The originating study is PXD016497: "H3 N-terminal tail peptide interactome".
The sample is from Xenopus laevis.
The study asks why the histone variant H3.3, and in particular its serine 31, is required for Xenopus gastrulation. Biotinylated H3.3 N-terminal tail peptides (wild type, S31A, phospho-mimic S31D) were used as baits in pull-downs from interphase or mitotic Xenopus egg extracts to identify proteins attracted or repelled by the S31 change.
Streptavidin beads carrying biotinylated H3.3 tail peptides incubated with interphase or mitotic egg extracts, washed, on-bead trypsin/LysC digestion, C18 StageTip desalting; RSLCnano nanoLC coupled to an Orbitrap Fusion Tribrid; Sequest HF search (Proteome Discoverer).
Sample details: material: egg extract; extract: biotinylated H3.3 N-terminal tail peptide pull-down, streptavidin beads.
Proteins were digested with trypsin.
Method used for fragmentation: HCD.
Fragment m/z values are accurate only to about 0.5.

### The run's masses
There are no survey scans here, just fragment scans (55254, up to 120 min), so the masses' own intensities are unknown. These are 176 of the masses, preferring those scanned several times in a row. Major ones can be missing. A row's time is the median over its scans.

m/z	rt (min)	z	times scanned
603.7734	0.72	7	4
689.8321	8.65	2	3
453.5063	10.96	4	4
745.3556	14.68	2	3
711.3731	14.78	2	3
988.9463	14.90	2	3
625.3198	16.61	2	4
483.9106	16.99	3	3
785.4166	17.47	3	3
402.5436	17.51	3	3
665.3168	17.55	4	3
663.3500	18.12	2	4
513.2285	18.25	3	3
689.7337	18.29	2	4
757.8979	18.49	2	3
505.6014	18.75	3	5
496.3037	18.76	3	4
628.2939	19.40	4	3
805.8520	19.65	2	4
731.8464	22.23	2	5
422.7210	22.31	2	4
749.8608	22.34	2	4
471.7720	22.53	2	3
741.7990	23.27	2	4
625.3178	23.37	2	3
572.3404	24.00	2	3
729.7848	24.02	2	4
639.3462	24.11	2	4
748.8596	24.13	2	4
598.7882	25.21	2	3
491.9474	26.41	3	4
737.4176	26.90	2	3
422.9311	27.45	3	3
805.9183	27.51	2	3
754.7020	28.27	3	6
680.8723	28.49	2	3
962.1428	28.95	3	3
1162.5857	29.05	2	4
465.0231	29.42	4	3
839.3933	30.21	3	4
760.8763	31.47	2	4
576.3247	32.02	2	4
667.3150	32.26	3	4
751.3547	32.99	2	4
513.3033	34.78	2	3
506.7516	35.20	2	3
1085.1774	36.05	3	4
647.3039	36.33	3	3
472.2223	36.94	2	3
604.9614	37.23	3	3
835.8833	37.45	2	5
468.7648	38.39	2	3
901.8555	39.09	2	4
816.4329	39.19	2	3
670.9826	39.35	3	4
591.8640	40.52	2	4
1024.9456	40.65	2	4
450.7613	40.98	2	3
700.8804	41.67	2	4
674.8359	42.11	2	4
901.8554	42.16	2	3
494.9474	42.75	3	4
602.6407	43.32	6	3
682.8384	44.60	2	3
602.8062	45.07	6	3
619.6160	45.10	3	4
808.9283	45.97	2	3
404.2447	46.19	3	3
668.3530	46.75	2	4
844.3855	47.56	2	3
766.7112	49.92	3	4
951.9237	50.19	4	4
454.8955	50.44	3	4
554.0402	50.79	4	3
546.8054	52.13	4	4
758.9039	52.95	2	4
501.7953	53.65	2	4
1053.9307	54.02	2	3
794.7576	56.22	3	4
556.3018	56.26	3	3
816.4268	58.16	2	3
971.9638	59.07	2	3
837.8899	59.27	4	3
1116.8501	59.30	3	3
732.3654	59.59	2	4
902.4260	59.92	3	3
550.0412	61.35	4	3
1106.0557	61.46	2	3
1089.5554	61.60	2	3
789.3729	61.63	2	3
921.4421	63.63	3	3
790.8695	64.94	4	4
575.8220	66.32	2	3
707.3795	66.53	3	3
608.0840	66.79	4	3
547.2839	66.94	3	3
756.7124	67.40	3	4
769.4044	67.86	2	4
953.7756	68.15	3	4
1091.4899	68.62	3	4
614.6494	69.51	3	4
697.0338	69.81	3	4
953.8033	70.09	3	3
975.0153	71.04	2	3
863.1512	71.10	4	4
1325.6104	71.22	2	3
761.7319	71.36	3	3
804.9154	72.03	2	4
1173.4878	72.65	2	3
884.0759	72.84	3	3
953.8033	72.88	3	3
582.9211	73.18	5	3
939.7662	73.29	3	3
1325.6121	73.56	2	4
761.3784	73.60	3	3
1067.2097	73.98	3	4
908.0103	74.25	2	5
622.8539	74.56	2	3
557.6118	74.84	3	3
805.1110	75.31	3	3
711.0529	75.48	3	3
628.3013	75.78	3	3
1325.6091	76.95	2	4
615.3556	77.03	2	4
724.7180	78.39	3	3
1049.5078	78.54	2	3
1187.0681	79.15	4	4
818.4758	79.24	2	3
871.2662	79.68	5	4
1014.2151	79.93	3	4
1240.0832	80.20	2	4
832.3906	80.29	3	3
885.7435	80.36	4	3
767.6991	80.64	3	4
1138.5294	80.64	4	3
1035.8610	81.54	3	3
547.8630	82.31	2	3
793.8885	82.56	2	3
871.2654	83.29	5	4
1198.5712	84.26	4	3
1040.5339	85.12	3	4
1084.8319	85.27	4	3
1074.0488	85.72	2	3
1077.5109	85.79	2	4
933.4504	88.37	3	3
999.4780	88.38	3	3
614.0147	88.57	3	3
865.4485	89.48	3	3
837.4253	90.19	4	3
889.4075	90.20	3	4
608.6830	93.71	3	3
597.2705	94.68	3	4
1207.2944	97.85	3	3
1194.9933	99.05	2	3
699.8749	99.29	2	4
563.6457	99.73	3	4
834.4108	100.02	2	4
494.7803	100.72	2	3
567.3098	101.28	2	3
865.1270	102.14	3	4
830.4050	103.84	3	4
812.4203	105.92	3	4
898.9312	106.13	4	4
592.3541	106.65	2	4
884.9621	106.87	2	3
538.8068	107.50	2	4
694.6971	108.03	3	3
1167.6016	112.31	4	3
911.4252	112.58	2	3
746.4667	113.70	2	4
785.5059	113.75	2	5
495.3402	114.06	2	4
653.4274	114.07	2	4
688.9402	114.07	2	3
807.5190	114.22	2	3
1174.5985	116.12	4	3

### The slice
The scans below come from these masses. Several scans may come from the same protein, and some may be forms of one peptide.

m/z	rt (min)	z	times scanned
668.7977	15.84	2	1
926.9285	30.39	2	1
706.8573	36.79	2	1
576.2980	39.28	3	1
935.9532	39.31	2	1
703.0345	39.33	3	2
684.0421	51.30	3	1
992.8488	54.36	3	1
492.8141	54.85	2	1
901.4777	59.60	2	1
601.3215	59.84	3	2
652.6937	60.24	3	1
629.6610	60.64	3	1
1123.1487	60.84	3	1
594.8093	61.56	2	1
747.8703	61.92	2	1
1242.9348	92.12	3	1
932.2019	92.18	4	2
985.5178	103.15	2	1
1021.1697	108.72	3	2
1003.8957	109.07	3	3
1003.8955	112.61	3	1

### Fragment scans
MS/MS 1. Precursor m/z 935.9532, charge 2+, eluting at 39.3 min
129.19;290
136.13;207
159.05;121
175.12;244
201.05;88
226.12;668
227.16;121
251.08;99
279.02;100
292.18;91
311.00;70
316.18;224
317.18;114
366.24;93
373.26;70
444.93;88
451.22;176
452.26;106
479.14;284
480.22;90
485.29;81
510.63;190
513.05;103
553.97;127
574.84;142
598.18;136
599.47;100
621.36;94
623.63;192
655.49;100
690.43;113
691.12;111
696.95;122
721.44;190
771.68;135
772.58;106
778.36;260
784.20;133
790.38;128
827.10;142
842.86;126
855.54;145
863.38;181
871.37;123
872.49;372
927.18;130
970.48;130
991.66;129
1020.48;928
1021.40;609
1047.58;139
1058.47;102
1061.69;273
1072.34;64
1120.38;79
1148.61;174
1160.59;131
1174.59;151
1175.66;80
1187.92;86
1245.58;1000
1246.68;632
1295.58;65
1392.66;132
Ions assigned:
| m/z | ion |
|---|---|
| 136.13 | immonium Y |
| 175.12 | y1 |
| 201.05 | b2 |
| 316.18 | b3 |
| 317.18 | y3 |
| 451.22 | a4 |
| 479.14 | b4 |
| 480.22 | b4 13C |
| 574.84 | y10(2+) |
| 696.95 | y12(2+) |
| 778.36 | y13(2+) or b13(2+) |
| 927.18 | prec-18(2+) |
| 1020.48 | y9 |
| 1021.40 | y9 13C |
| 1148.61 | y10 |
| 1245.58 | y11 |
| 1246.68 | y11 13C |
| 1392.66 | y12 |
First choice: LSDYFPKPYANEEAAR
Posterior probability: 99%
Source protein: Cytochrome c1, heme protein, mitochondrial (cyc1.L, Q7ZX80)

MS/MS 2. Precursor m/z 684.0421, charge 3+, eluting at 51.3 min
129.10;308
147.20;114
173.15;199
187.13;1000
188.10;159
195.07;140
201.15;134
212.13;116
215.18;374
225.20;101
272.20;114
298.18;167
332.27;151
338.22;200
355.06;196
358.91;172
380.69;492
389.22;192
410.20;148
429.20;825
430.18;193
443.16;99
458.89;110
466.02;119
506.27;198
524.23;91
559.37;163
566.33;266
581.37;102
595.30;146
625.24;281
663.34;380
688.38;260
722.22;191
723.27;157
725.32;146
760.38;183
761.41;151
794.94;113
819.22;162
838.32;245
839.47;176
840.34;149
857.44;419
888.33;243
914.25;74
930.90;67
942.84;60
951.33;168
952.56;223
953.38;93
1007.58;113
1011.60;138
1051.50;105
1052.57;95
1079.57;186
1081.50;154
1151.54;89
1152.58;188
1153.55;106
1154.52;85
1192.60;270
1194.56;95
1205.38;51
Ions assigned:
| m/z | ion |
|---|---|
| 129.10 | y1-18 |
| 147.20 | y1 |
| 212.13 | b2-18 |
| 332.27 | y6(2+) |
| 380.69 | y7(2+) |
| 410.20 | b7(2+) |
| 429.20 | y8(2+) |
| 458.89 | b8(2+) |
| 506.27 | b4 |
| 566.33 | y5 |
| 663.34 | y6 |
| 722.22 | b6 or y13(2+) |
| 760.38 | y7 |
| 857.44 | y8 |
| 942.84 | b17-18(2+) |
| 1079.57 | b9 |
| 1192.60 | b10 |
First choice: KTYITDPPYIPPPPPQPK with an M+1 precursor
Posterior probability: 99%
Source protein: LIM domain containing preferred translocation partner in lipoma L homeolog isoform X1 (lpp.L, A0A1L8GA84)

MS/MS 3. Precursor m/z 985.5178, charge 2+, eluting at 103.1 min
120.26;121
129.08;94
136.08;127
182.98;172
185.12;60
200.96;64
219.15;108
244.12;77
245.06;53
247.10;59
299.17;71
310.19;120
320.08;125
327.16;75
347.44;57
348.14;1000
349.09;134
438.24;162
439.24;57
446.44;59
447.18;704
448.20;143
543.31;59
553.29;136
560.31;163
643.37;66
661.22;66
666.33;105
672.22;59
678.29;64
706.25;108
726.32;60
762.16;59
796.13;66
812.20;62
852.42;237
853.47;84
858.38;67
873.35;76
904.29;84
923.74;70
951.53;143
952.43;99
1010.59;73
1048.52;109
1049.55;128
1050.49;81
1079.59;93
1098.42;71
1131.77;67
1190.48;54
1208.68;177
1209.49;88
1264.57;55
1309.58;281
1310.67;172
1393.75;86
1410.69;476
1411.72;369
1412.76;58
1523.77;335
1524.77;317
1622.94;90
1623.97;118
Ions assigned:
| m/z | ion |
|---|---|
| 120.26 | immonium F |
| 129.08 | y1-18 |
| 136.08 | immonium Y |
| 182.98 | b2-18 |
| 200.96 | b2 |
| 310.19 | y2 |
| 320.08 | a3 |
| 348.14 | b3 |
| 438.24 | y3 |
| 439.24 | y3 13C |
| 447.18 | b4 |
| 448.20 | b4 13C |
| 543.31 | b5-17 |
| 553.29 | y4 |
| 560.31 | b5 |
| 643.37 | b6-18 |
| 661.22 | b6 |
| 666.33 | y5 |
| 706.25 | y11(2+) |
| 812.20 | y13(2+) |
| 852.42 | y6 |
| 853.47 | y6 13C |
| 873.35 | b8-18 |
| 951.53 | y7 |
| 952.43 | y7 13C |
| 1079.59 | y8 |
| 1190.48 | y9-18 |
| 1208.68 | y9 |
| 1209.49 | y9 13C |
| 1309.58 | y10 |
| 1310.67 | y10 13C |
| 1393.75 | y11-17 |
| 1410.69 | y11 |
| 1411.72 | y11 13C |
| 1523.77 | y12 |
| 1524.77 | y12 13C |
| 1622.94 | y13 |
First choice: [Acetyl]-SAFVITTEQVWLDKYK
Posterior probability: 99%
Source protein: Elongation factor 1-delta (eef1d, P29693)

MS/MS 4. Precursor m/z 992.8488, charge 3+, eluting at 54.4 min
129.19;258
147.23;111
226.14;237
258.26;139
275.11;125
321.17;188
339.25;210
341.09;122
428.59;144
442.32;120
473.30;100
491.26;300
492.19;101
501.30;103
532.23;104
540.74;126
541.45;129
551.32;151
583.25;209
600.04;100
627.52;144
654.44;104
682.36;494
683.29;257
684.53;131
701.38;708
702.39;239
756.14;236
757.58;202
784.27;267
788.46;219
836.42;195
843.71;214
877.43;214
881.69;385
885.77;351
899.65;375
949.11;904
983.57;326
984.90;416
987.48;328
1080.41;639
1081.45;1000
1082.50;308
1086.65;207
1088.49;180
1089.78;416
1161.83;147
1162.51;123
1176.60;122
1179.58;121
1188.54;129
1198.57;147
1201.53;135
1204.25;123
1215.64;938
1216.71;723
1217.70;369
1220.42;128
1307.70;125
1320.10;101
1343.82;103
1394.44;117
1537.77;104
Ions assigned:
| m/z | ion |
|---|---|
| 147.23 | y1 |
| 226.14 | b2 |
| 275.11 | y2 |
| 321.17 | b3-18 |
| 339.25 | b3 |
| 473.30 | y4-18 |
| 491.26 | y4 |
| 492.19 | y4 13C |
| 540.74 | y9(2+) |
| 541.45 | y10-98(2+) |
| 551.32 | b5 |
| 701.38 | y6 |
| 702.39 | y6 13C |
| 881.69 | y15(2+) |
| 899.65 | b16(2+) |
| 949.11 | b17(2+) |
| 983.57 | y8 |
| 1080.41 | y9 |
| 1086.65 | b10 |
| 1089.78 | b20-98(2+) |
| 1162.51 | y10-17 |
| 1179.58 | y10 |
| 1198.57 | b11-17 |
| 1215.64 | b11 |
| 1216.71 | b11 13C |
| 1320.10 | y23(2+) |
First choice: KPLPDHVSIVEPKDEIVPTT[Phospho]PISEQK
Posterior probability: 90%
Other contenders: KPLPDHVSIVEPKDEIVPT[Phospho]TPISEQK 5%
The doubt is over which residue is modified.
Source protein: Small ribosomal subunit protein uS3A (rps3-a, P02350) (or a close relative)

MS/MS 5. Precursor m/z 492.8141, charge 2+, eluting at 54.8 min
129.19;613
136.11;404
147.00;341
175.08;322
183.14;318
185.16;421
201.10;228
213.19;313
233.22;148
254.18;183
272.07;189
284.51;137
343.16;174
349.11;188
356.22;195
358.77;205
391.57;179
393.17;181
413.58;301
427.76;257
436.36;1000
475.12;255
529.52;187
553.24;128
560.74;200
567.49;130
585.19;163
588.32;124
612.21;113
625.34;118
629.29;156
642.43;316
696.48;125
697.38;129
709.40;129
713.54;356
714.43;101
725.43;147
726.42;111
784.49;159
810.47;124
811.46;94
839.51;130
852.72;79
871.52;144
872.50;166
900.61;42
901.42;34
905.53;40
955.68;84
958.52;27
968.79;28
Ions assigned:
| m/z | ion |
|---|---|
| 129.19 | y1-18 |
| 147.00 | y1 |
| 183.14 | b2-18 |
| 201.10 | b2 |
| 254.18 | b3-18 |
| 272.07 | b3 |
| 343.16 | b4 |
| 356.22 | y3-17 |
| 436.36 | y8(2+) |
| 529.52 | y4 |
| 612.21 | b6 |
| 642.43 | y5 |
| 696.48 | y6-17 |
| 713.54 | y6 |
| 714.43 | y6 13C |
| 725.43 | b7 |
| 784.49 | y7 |
| 871.52 | y8 |
First choice: [Acetyl]-ASAALRILK
Posterior probability: 99%
Source protein: MICOS complex subunit MIC13 (LOC108713429, A0A1L8HXM2)

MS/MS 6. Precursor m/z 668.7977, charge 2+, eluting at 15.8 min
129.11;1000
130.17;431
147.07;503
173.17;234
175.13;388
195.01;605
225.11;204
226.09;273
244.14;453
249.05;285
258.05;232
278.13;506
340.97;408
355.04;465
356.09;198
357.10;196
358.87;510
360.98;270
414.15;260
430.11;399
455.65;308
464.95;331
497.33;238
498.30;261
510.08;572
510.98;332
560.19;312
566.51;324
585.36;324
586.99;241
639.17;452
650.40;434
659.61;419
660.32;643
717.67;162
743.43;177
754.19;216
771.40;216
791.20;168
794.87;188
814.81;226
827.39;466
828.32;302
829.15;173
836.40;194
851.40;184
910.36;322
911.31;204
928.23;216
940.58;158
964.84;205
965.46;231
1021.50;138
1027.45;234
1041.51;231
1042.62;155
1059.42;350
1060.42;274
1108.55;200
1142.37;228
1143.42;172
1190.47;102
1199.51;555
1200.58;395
Ions assigned:
| m/z | ion |
|---|---|
| 129.11 | y1-18 |
| 147.07 | y1 |
| 195.01 | b2 |
| 278.13 | y2 |
| 414.15 | b8(2+) |
| 464.95 | b9(2+) |
| 510.08 | y4 |
| 585.36 | b6 |
| 639.17 | y5 |
| 659.61 | prec-18(2+) |
| 827.39 | b8 |
| 828.32 | b8 13C |
| 836.40 | y7-17 |
| 910.36 | b9-18 |
| 911.31 | b9-18 13C |
| 928.23 | b9 |
| 940.58 | y8 |
| 1027.45 | y9 |
| 1041.51 | b10-18 |
| 1042.62 | b10-18 13C |
| 1059.42 | b10 |
| 1060.42 | b10 13C |
| 1142.37 | y10 |
| 1143.42 | y10 13C |
| 1190.47 | b11 |
| 1199.51 | y11 |
| 1200.58 | y11 13C |
First choice: HGDSSTLETMMK
Posterior probability: 99%
Source protein: Aminopeptidase (LOC733291, A4IFW8)

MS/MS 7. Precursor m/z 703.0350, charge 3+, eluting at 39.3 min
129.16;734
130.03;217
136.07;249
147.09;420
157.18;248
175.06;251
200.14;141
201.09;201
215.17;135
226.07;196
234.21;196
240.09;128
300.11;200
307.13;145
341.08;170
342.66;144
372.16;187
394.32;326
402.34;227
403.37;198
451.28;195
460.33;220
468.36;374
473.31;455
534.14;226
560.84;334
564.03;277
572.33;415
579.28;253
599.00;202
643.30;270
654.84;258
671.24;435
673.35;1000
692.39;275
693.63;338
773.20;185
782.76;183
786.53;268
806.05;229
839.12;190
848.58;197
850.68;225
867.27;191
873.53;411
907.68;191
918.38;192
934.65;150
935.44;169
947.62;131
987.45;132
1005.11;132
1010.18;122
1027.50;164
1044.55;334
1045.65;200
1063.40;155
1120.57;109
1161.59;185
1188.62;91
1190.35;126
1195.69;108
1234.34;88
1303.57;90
Ions assigned:
| m/z | ion |
|---|---|
| 157.18 | a2 |
| 175.06 | y1 |
| 226.07 | b4(2+) |
| 402.34 | y3 |
| 451.28 | b4 |
| 468.36 | b8(2+) |
| 473.31 | y4 |
| 560.84 | b10(2+) |
| 572.33 | y5 |
| 579.28 | b5 |
| 673.35 | y6 |
| 692.39 | b6 |
| 786.53 | y7 |
| 873.53 | y8 |
| 918.38 | b8-17 |
| 935.44 | b8 |
| 987.45 | y9 |
| 1044.55 | y10 |
| 1045.65 | y10 13C |
| 1063.40 | b9 |
| 1120.57 | b10 |
| 1303.57 | b12-18 |
First choice: AIEHQLNEQGNSLTVANLR
Posterior probability: 99%
Source protein: Deubiquitinase OTUD6B (otud6b, Q6GM06)

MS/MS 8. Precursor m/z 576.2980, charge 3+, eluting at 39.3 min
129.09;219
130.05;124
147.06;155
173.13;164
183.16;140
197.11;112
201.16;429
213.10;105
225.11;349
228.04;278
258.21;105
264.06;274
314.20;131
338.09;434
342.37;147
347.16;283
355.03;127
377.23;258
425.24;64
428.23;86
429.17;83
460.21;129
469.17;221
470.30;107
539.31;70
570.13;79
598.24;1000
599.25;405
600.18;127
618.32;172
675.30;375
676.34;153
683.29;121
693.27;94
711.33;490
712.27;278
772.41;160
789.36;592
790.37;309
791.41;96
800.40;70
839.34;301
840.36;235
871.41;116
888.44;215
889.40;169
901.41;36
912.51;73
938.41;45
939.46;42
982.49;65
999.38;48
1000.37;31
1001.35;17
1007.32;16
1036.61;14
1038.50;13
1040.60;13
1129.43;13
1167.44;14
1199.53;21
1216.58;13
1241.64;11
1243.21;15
Ions assigned:
| m/z | ion |
|---|---|
| 129.09 | y1-18 |
| 147.06 | y1 |
| 197.11 | a2 |
| 225.11 | b2 |
| 338.09 | b3 |
| 347.16 | y3 |
| 460.21 | y4 |
| 469.17 | b4 |
| 598.24 | b5 |
| 599.25 | b5 13C |
| 618.32 | y6 |
| 675.30 | y7 |
| 676.34 | y7 13C |
| 683.29 | a6 |
| 693.27 | b6-18 |
| 711.33 | b6 |
| 712.27 | b6 13C |
| 789.36 | y8 |
| 790.37 | y8 13C |
| 839.34 | b7 |
| 871.41 | y9-17 |
| 888.44 | y9 |
| 938.41 | b8 |
| 999.38 | y10-17 |
| 1000.37 | y10-17 13C |
First choice: SHLMEIQVNGGTIAEK
Posterior probability: 99%
Source protein: Large ribosomal subunit protein uL3 (rpl3.L, Q7ZYR1)

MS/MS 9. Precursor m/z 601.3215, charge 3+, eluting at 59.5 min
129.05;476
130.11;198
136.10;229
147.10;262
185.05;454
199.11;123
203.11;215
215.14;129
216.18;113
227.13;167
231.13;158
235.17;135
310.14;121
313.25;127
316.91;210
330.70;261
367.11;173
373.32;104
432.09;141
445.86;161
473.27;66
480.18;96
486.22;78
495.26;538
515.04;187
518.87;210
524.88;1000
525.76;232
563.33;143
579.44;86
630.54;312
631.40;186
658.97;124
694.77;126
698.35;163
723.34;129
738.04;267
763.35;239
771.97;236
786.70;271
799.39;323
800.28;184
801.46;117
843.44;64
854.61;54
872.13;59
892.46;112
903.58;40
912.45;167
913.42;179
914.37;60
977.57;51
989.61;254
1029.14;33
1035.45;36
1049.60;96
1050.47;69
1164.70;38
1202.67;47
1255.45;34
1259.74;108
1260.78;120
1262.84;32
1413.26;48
Ions assigned:
| m/z | ion |
|---|---|
| 129.05 | y1-18 |
| 136.10 | immonium Y |
| 147.10 | y1 |
| 203.11 | a2 |
| 231.13 | b2 |
| 310.14 | y2 |
| 367.11 | y3 |
| 445.86 | b8(2+) |
| 480.18 | y4 |
| 524.88 | y14(3+) |
| 563.33 | y15(3+) |
| 579.44 | b11-18(2+) |
| 630.54 | y11(2+) |
| 694.77 | y12(2+) |
| 698.35 | y6 |
| 738.04 | y13(2+) or b14-18(2+) |
| 786.70 | y14(2+) |
| 799.39 | y7 |
| 800.28 | y7 13C |
| 912.45 | y8 |
| 1049.60 | y9 |
| 1050.47 | y9 13C |
| 1259.74 | y11 |
First choice: DDPSKPIHLTAFLGYK
Posterior probability: 99%
Source protein: Large ribosomal subunit protein uL3 (rpl3.L, Q7ZYR1)

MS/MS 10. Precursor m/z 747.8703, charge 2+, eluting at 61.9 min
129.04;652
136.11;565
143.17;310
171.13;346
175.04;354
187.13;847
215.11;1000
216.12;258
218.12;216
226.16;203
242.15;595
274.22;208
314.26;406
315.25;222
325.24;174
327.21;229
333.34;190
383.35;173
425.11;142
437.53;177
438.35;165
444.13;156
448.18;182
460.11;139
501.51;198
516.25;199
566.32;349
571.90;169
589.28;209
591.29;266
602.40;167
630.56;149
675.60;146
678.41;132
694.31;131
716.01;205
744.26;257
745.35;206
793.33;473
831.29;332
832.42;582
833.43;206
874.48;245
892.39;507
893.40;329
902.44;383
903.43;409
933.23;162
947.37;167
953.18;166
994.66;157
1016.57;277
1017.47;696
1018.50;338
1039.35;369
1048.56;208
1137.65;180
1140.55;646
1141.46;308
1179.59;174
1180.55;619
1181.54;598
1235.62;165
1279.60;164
Ions assigned:
| m/z | ion |
|---|---|
| 129.04 | y1-18 |
| 143.17 | a2 |
| 171.13 | b2 |
| 218.12 | y2 |
| 242.15 | b3 |
| 327.21 | a4 |
| 444.13 | y4-18 |
| 591.29 | y5 |
| 793.33 | y7 |
| 874.48 | y8-18 |
| 892.39 | y8 |
| 893.40 | y8 13C |
| 1039.35 | y9 |
| 1140.55 | y10 |
| 1141.46 | y10 13C |
| 1235.62 | y11-18 |
First choice: GLAITFVSDEEDAK
Posterior probability: 99%
Source protein: RNA helicase (XELAEV_18020100mg, A0A974HQQ0)

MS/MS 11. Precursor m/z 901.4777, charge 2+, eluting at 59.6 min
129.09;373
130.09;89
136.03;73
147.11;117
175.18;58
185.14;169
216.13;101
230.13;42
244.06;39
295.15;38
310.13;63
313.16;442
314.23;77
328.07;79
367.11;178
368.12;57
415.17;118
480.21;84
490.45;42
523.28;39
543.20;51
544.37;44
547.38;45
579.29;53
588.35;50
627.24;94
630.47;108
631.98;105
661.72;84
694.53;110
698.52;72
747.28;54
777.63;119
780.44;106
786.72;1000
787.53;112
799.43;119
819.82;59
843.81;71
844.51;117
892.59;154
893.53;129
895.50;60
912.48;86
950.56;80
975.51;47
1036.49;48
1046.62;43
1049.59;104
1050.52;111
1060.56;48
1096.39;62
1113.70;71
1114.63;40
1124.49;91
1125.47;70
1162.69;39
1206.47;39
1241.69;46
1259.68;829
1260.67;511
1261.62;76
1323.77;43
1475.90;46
The same neutral mass as scan 9, in a different charge state and at about the same time. Shared peaks include that scan's y6, y7, y8, y9, y11, y11(2+), y12(2+) and y14(2+).
Ions assigned:
| m/z | ion |
|---|---|
| 129.09 | y1-18 |
| 136.03 | immonium Y |
| 147.11 | y1 |
| 328.07 | b3 |
| 367.11 | y3 |
| 368.12 | y3 13C |
| 415.17 | b4 |
| 480.21 | y4 |
| 543.20 | b5 |
| 588.35 | b11(2+) |
| 627.24 | y5 |
| 630.47 | y11(2+) |
| 694.53 | y12(2+) |
| 698.52 | y6 |
| 777.63 | y14-18(2+) |
| 786.72 | y14(2+) |
| 799.43 | y7 |
| 892.59 | prec-18(2+) |
| 895.50 | y8-17 |
| 912.48 | y8 |
| 975.51 | a9 |
| 1049.59 | y9 |
| 1162.69 | y10 |
| 1241.69 | y11-18 |
| 1259.68 | y11 |
| 1260.67 | y11 13C |
| 1475.90 | b14-17 |
First choice: DDPSKPIHLTAFLGYK
Posterior probability: 99%
Source protein: Large ribosomal subunit protein uL3 (rpl3.L, Q7ZYR1)

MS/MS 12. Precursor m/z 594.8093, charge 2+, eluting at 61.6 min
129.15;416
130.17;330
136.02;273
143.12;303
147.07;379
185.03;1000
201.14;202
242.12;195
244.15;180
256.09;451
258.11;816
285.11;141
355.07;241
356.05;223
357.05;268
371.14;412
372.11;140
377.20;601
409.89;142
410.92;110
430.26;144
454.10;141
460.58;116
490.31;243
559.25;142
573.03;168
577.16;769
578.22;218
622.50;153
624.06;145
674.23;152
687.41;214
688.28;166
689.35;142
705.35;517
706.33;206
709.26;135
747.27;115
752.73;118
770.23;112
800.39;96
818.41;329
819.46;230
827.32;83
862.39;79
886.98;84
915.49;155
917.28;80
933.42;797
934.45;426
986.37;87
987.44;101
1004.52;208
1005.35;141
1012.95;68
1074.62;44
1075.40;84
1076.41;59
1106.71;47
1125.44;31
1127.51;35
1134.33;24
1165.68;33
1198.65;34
Ions assigned:
| m/z | ion |
|---|---|
| 129.15 | y1-18 |
| 147.07 | y1 |
| 185.03 | b2 |
| 256.09 | b3 |
| 258.11 | y2-18 |
| 371.14 | b4 |
| 372.11 | b4 13C |
| 377.20 | y3 |
| 409.89 | y7(2+) |
| 490.31 | y4 |
| 559.25 | y5-18 |
| 577.16 | y5 |
| 578.22 | y5 13C |
| 705.35 | y6 |
| 706.33 | y6 13C |
| 800.39 | y7-18 |
| 818.41 | y7 |
| 915.49 | y8-18 |
| 933.42 | y8 |
| 934.45 | y8 13C |
| 987.44 | y9-17 |
| 1004.52 | y9 |
| 1005.35 | y9 13C |
| 1075.40 | y10 |
| 1076.41 | y10 13C |
First choice: [Acetyl]-AAADLQSITEK
Posterior probability: 99%
Source protein: Glomulin, FKBP associated protein L homeolog (glmn.L, Q6PCE9)

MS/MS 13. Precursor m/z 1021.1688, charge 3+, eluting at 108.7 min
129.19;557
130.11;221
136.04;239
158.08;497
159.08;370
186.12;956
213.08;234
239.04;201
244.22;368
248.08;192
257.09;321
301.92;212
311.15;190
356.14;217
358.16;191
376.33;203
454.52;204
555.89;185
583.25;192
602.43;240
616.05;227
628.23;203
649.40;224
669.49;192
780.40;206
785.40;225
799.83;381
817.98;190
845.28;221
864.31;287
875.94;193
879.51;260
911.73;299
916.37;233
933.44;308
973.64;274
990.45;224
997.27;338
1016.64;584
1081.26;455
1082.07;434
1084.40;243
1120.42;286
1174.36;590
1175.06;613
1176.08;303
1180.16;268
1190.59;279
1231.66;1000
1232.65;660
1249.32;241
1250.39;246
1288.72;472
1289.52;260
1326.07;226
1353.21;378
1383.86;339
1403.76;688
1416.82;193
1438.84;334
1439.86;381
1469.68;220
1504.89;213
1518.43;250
Ions assigned:
| m/z | ion |
|---|---|
| 129.19 | y1-18 or b3(2+) |
| 158.08 | a2 |
| 186.12 | b2 |
| 239.04 | b3-18 |
| 248.08 | y2 |
| 257.09 | b3 |
| 358.16 | b4 |
| 602.43 | b6 |
| 649.40 | y5 |
| 780.40 | y6 |
| 879.51 | y7 |
| 916.37 | y17(2+) or b17(2+) |
| 1016.64 | y19(2+) |
| 1081.26 | y20(2+) |
| 1174.36 | y21(2+) |
| 1231.66 | y11 |
| 1232.65 | y11 13C |
| 1416.82 | y13 |
| 1438.84 | y26(2+) |
| 1469.68 | b13-18 |
First choice: NAATEDLWESLEQASGKPIAAVMNTWTK
Posterior probability: 90%
Source protein: a variant or close relative of Aminopeptidase (LOC733291, A4IFW8)

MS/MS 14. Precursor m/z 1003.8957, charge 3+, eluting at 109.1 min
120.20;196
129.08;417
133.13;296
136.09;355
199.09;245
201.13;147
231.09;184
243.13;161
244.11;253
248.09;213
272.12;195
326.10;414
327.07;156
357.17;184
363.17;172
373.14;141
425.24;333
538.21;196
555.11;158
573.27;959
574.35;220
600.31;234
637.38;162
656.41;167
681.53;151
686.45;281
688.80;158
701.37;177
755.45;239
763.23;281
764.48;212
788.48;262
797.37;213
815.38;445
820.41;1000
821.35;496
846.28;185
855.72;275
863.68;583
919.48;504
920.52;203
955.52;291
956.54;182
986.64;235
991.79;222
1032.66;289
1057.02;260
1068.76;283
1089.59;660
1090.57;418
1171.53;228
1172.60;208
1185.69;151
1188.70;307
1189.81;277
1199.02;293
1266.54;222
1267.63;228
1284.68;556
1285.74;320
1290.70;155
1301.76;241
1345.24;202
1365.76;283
Ions assigned:
| m/z | ion |
|---|---|
| 136.09 | immonium Y |
| 272.12 | y2 |
| 357.17 | b3 |
| 373.14 | y3 |
| 600.31 | y5 |
| 656.41 | b6 |
| 755.45 | b7 |
| 815.38 | y15(2+) |
| 820.41 | y7 |
| 821.35 | y7 13C |
| 863.68 | y16(2+) |
| 919.48 | y8 |
| 920.52 | y8 13C |
| 955.52 | b9 |
| 956.54 | b9 13C |
| 1032.66 | y9 |
| 1068.76 | y20-18(2+) |
| 1089.59 | y10 |
| 1090.57 | y10 13C |
| 1188.70 | y11 |
| 1189.81 | y11 13C |
| 1267.63 | b12-17 |
| 1284.68 | b12 |
| 1285.74 | b12 13C |
| 1301.76 | y12 |
First choice: KEVVEAVTVVETPPMVIVGIVGYVQTPR
Posterior probability: 99%
Source protein: Large ribosomal subunit protein uL3 (rpl3.L, Q7ZYR1)

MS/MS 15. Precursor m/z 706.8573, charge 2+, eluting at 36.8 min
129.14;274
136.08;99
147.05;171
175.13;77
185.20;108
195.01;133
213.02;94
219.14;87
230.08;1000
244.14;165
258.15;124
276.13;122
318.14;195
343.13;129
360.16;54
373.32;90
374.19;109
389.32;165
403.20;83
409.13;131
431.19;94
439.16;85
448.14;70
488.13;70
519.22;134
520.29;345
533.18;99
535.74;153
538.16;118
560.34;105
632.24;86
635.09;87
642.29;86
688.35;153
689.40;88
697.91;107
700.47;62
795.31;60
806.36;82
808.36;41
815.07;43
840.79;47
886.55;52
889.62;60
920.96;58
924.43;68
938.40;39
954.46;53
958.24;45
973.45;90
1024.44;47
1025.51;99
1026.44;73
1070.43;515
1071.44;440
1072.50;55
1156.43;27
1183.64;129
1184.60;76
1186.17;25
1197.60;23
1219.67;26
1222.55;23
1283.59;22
Ions assigned:
| m/z | ion |
|---|---|
| 129.14 | y1-18 |
| 136.08 | immonium Y |
| 147.05 | y1 |
| 213.02 | b2-17 |
| 230.08 | b2 |
| 258.15 | y2-18 |
| 276.13 | y2 |
| 343.13 | b3 |
| 439.16 | y3 |
| 520.29 | y4-18 |
| 535.74 | y9(2+) |
| 538.16 | y4 |
| 697.91 | prec-18(2+) |
| 973.45 | y8 |
| 1070.43 | y9 |
| 1071.44 | y9 13C |
| 1183.64 | y10 |
| 1184.60 | y10 13C |
First choice: TQLPSNYAVYEK
Posterior probability: 99%
Source protein: Epidermal growth factor receptor substrate 15 (XELAEV_18023167mg, A0A974HPG0)

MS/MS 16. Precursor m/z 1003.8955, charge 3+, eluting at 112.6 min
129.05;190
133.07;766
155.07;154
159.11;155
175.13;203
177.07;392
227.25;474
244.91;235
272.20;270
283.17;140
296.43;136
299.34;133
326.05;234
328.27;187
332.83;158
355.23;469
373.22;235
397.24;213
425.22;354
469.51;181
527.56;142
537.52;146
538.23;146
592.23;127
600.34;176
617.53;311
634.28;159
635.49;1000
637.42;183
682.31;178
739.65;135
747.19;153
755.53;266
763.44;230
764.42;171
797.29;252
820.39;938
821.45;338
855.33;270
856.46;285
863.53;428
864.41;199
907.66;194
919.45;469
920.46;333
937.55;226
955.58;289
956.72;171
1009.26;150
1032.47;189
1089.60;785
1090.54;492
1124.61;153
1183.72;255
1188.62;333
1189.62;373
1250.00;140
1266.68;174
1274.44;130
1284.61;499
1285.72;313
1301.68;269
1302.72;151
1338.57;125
Same precursor as scan 14, but 4 min later. Recurring here: that scan's y5, y7, y8, y9, y10, y11, y12 and y16(2+).
Ions assigned:
| m/z | ion |
|---|---|
| 175.13 | y1 |
| 272.20 | y2 |
| 355.23 | y3-18 |
| 373.22 | y3 |
| 592.23 | b11(2+) |
| 600.34 | y5 |
| 755.53 | b7 |
| 763.44 | y6 |
| 820.39 | y7 |
| 821.45 | y7 13C |
| 856.46 | b8 |
| 863.53 | y16(2+) |
| 919.45 | y8 |
| 920.46 | y8 13C |
| 937.55 | b9-18 |
| 955.58 | b9 |
| 956.72 | b9 13C |
| 1032.47 | y9 |
| 1089.60 | y10 |
| 1090.54 | y10 13C |
| 1124.61 | b22(2+) |
| 1183.72 | b11 |
| 1188.62 | y11 |
| 1266.68 | b12-18 |
| 1284.61 | b12 |
| 1285.72 | b12 13C |
| 1301.68 | y12 |
| 1302.72 | y12 13C |
First choice: KEVVEAVTVVETPPMVIVGIVGYVQTPR
Posterior probability: 99%
Source protein: Large ribosomal subunit protein uL3 (rpl3.L, Q7ZYR1)

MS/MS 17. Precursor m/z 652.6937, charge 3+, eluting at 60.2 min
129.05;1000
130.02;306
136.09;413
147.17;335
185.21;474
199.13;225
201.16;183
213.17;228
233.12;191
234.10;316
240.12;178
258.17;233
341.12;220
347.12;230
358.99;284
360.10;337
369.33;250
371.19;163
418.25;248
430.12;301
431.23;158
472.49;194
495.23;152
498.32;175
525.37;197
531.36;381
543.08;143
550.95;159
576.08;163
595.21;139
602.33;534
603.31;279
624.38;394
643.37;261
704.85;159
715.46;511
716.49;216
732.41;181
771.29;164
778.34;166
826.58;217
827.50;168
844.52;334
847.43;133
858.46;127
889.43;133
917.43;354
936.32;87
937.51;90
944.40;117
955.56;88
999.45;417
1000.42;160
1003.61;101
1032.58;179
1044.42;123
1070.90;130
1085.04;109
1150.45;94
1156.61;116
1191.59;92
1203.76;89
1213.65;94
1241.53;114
Ions assigned:
| m/z | ion |
|---|---|
| 129.05 | y1-18 |
| 147.17 | y1 |
| 234.10 | y2 |
| 347.12 | y3 |
| 418.25 | y4 |
| 498.32 | b4 |
| 531.36 | y5 |
| 602.33 | y6 |
| 603.31 | y6 13C |
| 715.46 | y7 |
| 716.49 | y7 13C |
| 844.52 | y8 |
| 999.45 | b8 |
| 1000.42 | b8 13C |
| 1241.53 | b10 |
First choice: LKQQEQEDLELAIALSK
Posterior probability: 99%
Source protein: Epidermal growth factor receptor substrate 15 (XELAEV_18023167mg, A0A974HPG0)

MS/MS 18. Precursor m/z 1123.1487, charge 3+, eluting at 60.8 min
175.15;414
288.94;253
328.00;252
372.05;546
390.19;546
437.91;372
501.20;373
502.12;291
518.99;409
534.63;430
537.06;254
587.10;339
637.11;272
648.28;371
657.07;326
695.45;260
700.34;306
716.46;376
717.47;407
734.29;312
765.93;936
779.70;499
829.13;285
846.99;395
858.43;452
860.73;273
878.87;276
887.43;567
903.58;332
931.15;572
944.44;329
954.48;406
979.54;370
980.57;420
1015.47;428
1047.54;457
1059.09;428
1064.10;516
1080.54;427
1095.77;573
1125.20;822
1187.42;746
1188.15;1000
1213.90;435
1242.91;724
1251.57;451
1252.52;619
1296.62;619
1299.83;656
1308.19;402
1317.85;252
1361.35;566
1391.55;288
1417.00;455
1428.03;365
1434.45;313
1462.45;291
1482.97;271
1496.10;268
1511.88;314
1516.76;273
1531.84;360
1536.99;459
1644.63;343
Ions assigned:
| m/z | ion |
|---|---|
| 175.15 | y1 |
| 288.94 | b2 |
| 390.19 | b3 |
| 501.20 | b4-18 |
| 518.99 | b4 |
| 734.29 | b6 |
| 765.93 | y13(2+) |
| 829.13 | y22-18(3+) |
| 860.73 | y7 |
| 887.43 | y15(2+) |
| 931.15 | y16(2+) |
| 980.57 | y17(2+) |
| 1080.54 | y9 |
| 1187.42 | y21(2+) |
| 1296.62 | y11 |
| 1317.85 | y23(2+) |
| 1361.35 | y24(2+) |
| 1391.55 | b12-17 |
| 1482.97 | b26(2+) |
| 1644.63 | y14 |
First choice: [Acetyl]-MDTEQSMEGQTQVSENPHSEYGLTENVER
Posterior probability: 99%
Source protein: Protein dpy-30 homolog (dpy30.L, A0A1L8G7T8)

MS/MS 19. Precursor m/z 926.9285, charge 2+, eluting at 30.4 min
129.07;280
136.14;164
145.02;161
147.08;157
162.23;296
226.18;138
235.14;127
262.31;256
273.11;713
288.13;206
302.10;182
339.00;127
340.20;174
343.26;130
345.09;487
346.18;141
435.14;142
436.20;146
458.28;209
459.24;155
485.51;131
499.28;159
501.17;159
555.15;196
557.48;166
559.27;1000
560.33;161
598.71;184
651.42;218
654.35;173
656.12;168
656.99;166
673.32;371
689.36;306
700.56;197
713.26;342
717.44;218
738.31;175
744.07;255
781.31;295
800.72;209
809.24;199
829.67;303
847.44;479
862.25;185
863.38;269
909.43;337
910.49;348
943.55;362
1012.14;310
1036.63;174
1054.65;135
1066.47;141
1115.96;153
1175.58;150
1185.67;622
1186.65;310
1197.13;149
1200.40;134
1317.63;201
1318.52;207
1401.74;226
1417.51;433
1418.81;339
Ions assigned:
| m/z | ion |
|---|---|
| 129.07 | y1-18 |
| 136.14 | immonium Y |
| 145.02 | b2 |
| 147.08 | y1 |
| 262.31 | y2 |
| 273.11 | b3 |
| 436.20 | b4 |
| 559.27 | y5 |
| 560.33 | y5 13C |
| 651.42 | b6-17 |
| 673.32 | y6 |
| 910.49 | b8 |
| 943.55 | y9 |
| 1185.67 | y11 |
| 1186.65 | y11 13C |
| 1417.51 | y13 |
First choice: SGQYTMNQGNVNPSLDK
Posterior probability: 99%
Source protein: LOC100037223 protein (arhgap18.L, A2VDD1)

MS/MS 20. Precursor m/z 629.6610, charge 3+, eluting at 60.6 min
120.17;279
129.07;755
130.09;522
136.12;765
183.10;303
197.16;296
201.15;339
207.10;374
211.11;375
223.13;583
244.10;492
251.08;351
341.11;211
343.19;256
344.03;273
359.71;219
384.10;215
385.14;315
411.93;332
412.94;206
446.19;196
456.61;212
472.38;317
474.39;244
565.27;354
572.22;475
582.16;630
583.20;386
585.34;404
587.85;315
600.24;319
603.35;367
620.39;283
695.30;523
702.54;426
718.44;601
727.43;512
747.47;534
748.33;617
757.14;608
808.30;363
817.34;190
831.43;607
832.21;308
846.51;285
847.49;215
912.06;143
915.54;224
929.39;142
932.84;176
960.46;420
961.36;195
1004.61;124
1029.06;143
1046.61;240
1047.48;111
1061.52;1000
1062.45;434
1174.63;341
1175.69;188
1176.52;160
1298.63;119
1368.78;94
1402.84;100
Ions assigned:
| m/z | ion |
|---|---|
| 129.07 | y1-18 |
| 359.71 | y6(2+) |
| 474.39 | y4 |
| 585.34 | b10(2+) |
| 587.85 | y10(2+) |
| 600.24 | b5 |
| 603.35 | y5 |
| 695.30 | b6-18 |
| 718.44 | y6 |
| 831.43 | y7 |
| 960.46 | y8 |
| 961.36 | y8 13C |
| 1061.52 | y9 |
| 1062.45 | y9 13C |
| 1174.63 | y10 |
| 1175.69 | y10 13C |
| 1402.84 | y12 |
First choice: QEVQDILTELDEQKAK
Posterior probability: 98%
Source protein: Epidermal growth factor receptor substrate 15 (XELAEV_18023167mg, A0A974HPG0)

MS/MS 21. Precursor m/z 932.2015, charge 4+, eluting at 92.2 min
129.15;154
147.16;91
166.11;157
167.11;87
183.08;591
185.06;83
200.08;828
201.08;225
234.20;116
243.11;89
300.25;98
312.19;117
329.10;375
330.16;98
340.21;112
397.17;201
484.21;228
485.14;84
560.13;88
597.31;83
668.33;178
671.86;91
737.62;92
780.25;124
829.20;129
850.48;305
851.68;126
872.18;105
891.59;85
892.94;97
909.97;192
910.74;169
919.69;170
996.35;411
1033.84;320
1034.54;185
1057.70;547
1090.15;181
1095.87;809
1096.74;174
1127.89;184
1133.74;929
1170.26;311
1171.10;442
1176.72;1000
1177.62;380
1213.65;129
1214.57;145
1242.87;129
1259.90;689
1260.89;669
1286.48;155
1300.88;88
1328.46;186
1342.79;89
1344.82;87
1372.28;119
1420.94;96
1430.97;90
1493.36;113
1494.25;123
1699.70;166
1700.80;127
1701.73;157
Ions assigned:
| m/z | ion |
|---|---|
| 129.15 | y1-18 |
| 147.16 | y1 |
| 183.08 | b2-17 |
| 200.08 | b2 |
| 234.20 | y2 |
| 312.19 | b3-17 |
| 329.10 | b3 |
| 397.17 | y3 |
| 484.21 | y4 |
| 485.14 | y4 13C |
| 597.31 | y5 |
| 668.33 | y6 |
| 850.48 | y15(2+) |
| 1033.84 | y28(3+) |
| 1090.15 | y20(2+) |
| 1095.87 | y30(3+) |
| 1170.26 | b22(2+) or y32-18(3+) |
| 1259.90 | y23(2+) |
| 1328.46 | y24(2+) |
| 1493.36 | y27(2+) |
| 1699.70 | y15 |
| 1700.80 | y15 13C |
First choice: AQELDALENSHPIEVSVGHPSEVDEIFDAISYSK
Posterior probability: 99%
Source protein: Aminopeptidase (LOC733291, A4IFW8)

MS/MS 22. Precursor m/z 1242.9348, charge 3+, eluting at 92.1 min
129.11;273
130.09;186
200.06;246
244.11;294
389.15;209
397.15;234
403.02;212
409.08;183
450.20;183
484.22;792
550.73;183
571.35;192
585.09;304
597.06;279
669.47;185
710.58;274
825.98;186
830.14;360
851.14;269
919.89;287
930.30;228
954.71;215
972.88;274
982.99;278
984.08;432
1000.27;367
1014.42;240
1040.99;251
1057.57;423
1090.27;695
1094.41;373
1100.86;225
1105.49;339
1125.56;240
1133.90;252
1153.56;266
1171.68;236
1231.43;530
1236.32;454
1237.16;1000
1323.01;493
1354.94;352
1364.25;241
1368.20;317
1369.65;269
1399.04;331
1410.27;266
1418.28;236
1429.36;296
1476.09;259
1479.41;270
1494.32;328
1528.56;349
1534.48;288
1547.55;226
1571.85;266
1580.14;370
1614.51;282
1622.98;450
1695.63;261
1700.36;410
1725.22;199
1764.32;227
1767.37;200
Ions assigned:
| m/z | ion |
|---|---|
| 129.11 | y1-18 |
| 200.06 | b2 |
| 397.15 | y3 |
| 484.22 | y4 |
| 930.30 | y8 |
| 1014.42 | b19(2+) or b28-18(3+) |
| 1040.99 | y19(2+) |
| 1057.57 | y29(3+) |
| 1090.27 | y20(2+) |
| 1369.65 | y12-17 |
| 1399.04 | b26(2+) |
| 1547.55 | b14 |
| 1764.32 | y32(2+) |
First choice: AQELDALENSHPIEVSVGHPSEVDEIFDAISYSK with an M+1 precursor
Posterior probability: 35%
Source protein: Aminopeptidase (LOC733291, A4IFW8), if the peptide is right

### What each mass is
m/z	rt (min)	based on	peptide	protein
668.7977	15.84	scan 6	HGDSSTLETMMK	Aminopeptidase (A4IFW8)
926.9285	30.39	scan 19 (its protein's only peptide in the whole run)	SGQYTMNQGNVNPSLDK	arhgap18.L (rests on one peptide)
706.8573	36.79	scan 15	TQLPSNYAVYEK	Epidermal growth factor receptor substrate 15 (A0A974HPG0)
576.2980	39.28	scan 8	SHLMEIQVNGGTIAEK	rpl3.L
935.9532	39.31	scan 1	LSDYFPKPYANEEAAR	cyc1.L
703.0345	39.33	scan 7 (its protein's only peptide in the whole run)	AIEHQLNEQGNSLTVANLR	otud6b (rests on one peptide)
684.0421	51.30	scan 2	KTYITDPPYIPPPPPQPK with an M+1 precursor	lpp.L
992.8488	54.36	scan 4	KPLPDHVSIVEPKDEIVPTT[Phospho]PISEQK (site uncertain)	rps3-a (or a close relative)
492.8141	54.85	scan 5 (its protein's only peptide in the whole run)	[Acetyl]-ASAALRILK	MICOS complex subunit MIC13 (A0A1L8HXM2) (rests on one peptide)
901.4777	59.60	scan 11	DDPSKPIHLTAFLGYK	rpl3.L
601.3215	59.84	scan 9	DDPSKPIHLTAFLGYK	rpl3.L
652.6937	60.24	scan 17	LKQQEQEDLELAIALSK	Epidermal growth factor receptor substrate 15 (A0A974HPG0)
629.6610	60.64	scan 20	QEVQDILTELDEQKAK	Epidermal growth factor receptor substrate 15 (A0A974HPG0)
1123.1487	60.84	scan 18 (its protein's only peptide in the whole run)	[Acetyl]-MDTEQSMEGQTQVSENPHSEYGLTENVER	dpy30.L (rests on one peptide)
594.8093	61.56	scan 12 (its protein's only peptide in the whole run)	[Acetyl]-AAADLQSITEK	glmn.L (rests on one peptide)
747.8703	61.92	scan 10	GLAITFVSDEEDAK	RNA helicase (A0A974HQQ0)
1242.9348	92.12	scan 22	AQELDALENSHPIEVSVGHPSEVDEIFDAISYSK with an M+1 precursor (only a guess)	Aminopeptidase (A4IFW8), if the peptide is right
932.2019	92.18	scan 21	AQELDALENSHPIEVSVGHPSEVDEIFDAISYSK	Aminopeptidase (A4IFW8)
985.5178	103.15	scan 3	[Acetyl]-SAFVITTEQVWLDKYK	eef1d
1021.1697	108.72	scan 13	NAATEDLWESLEQASGKPIAAVMNTWTK	a variant or close relative of Aminopeptidase (A4IFW8)
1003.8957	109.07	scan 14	KEVVEAVTVVETPPMVIVGIVGYVQTPR	rpl3.L
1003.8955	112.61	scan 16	KEVVEAVTVVETPPMVIVGIVGYVQTPR	rpl3.L

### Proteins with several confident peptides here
- Scans 6, 13 and 21: 3 peptides of Aminopeptidase (LOC733291, A4IFW8) or of its close relatives. Scan 22 may belong here too.
- Scans 8, 9, 11, 14 and 16: 3 peptides of Large ribosomal subunit protein uL3 (rpl3.L, Q7ZYR1). These scans cover residues 35-50, 70-97 and 178-193 of its 403 residues.
- Scans 15, 17 and 20: 3 peptides of Epidermal growth factor receptor substrate 15 (XELAEV_18023167mg, A0A974HPG0). These scans cover residues 8-19, 429-444 and 958-974 of its 980 residues.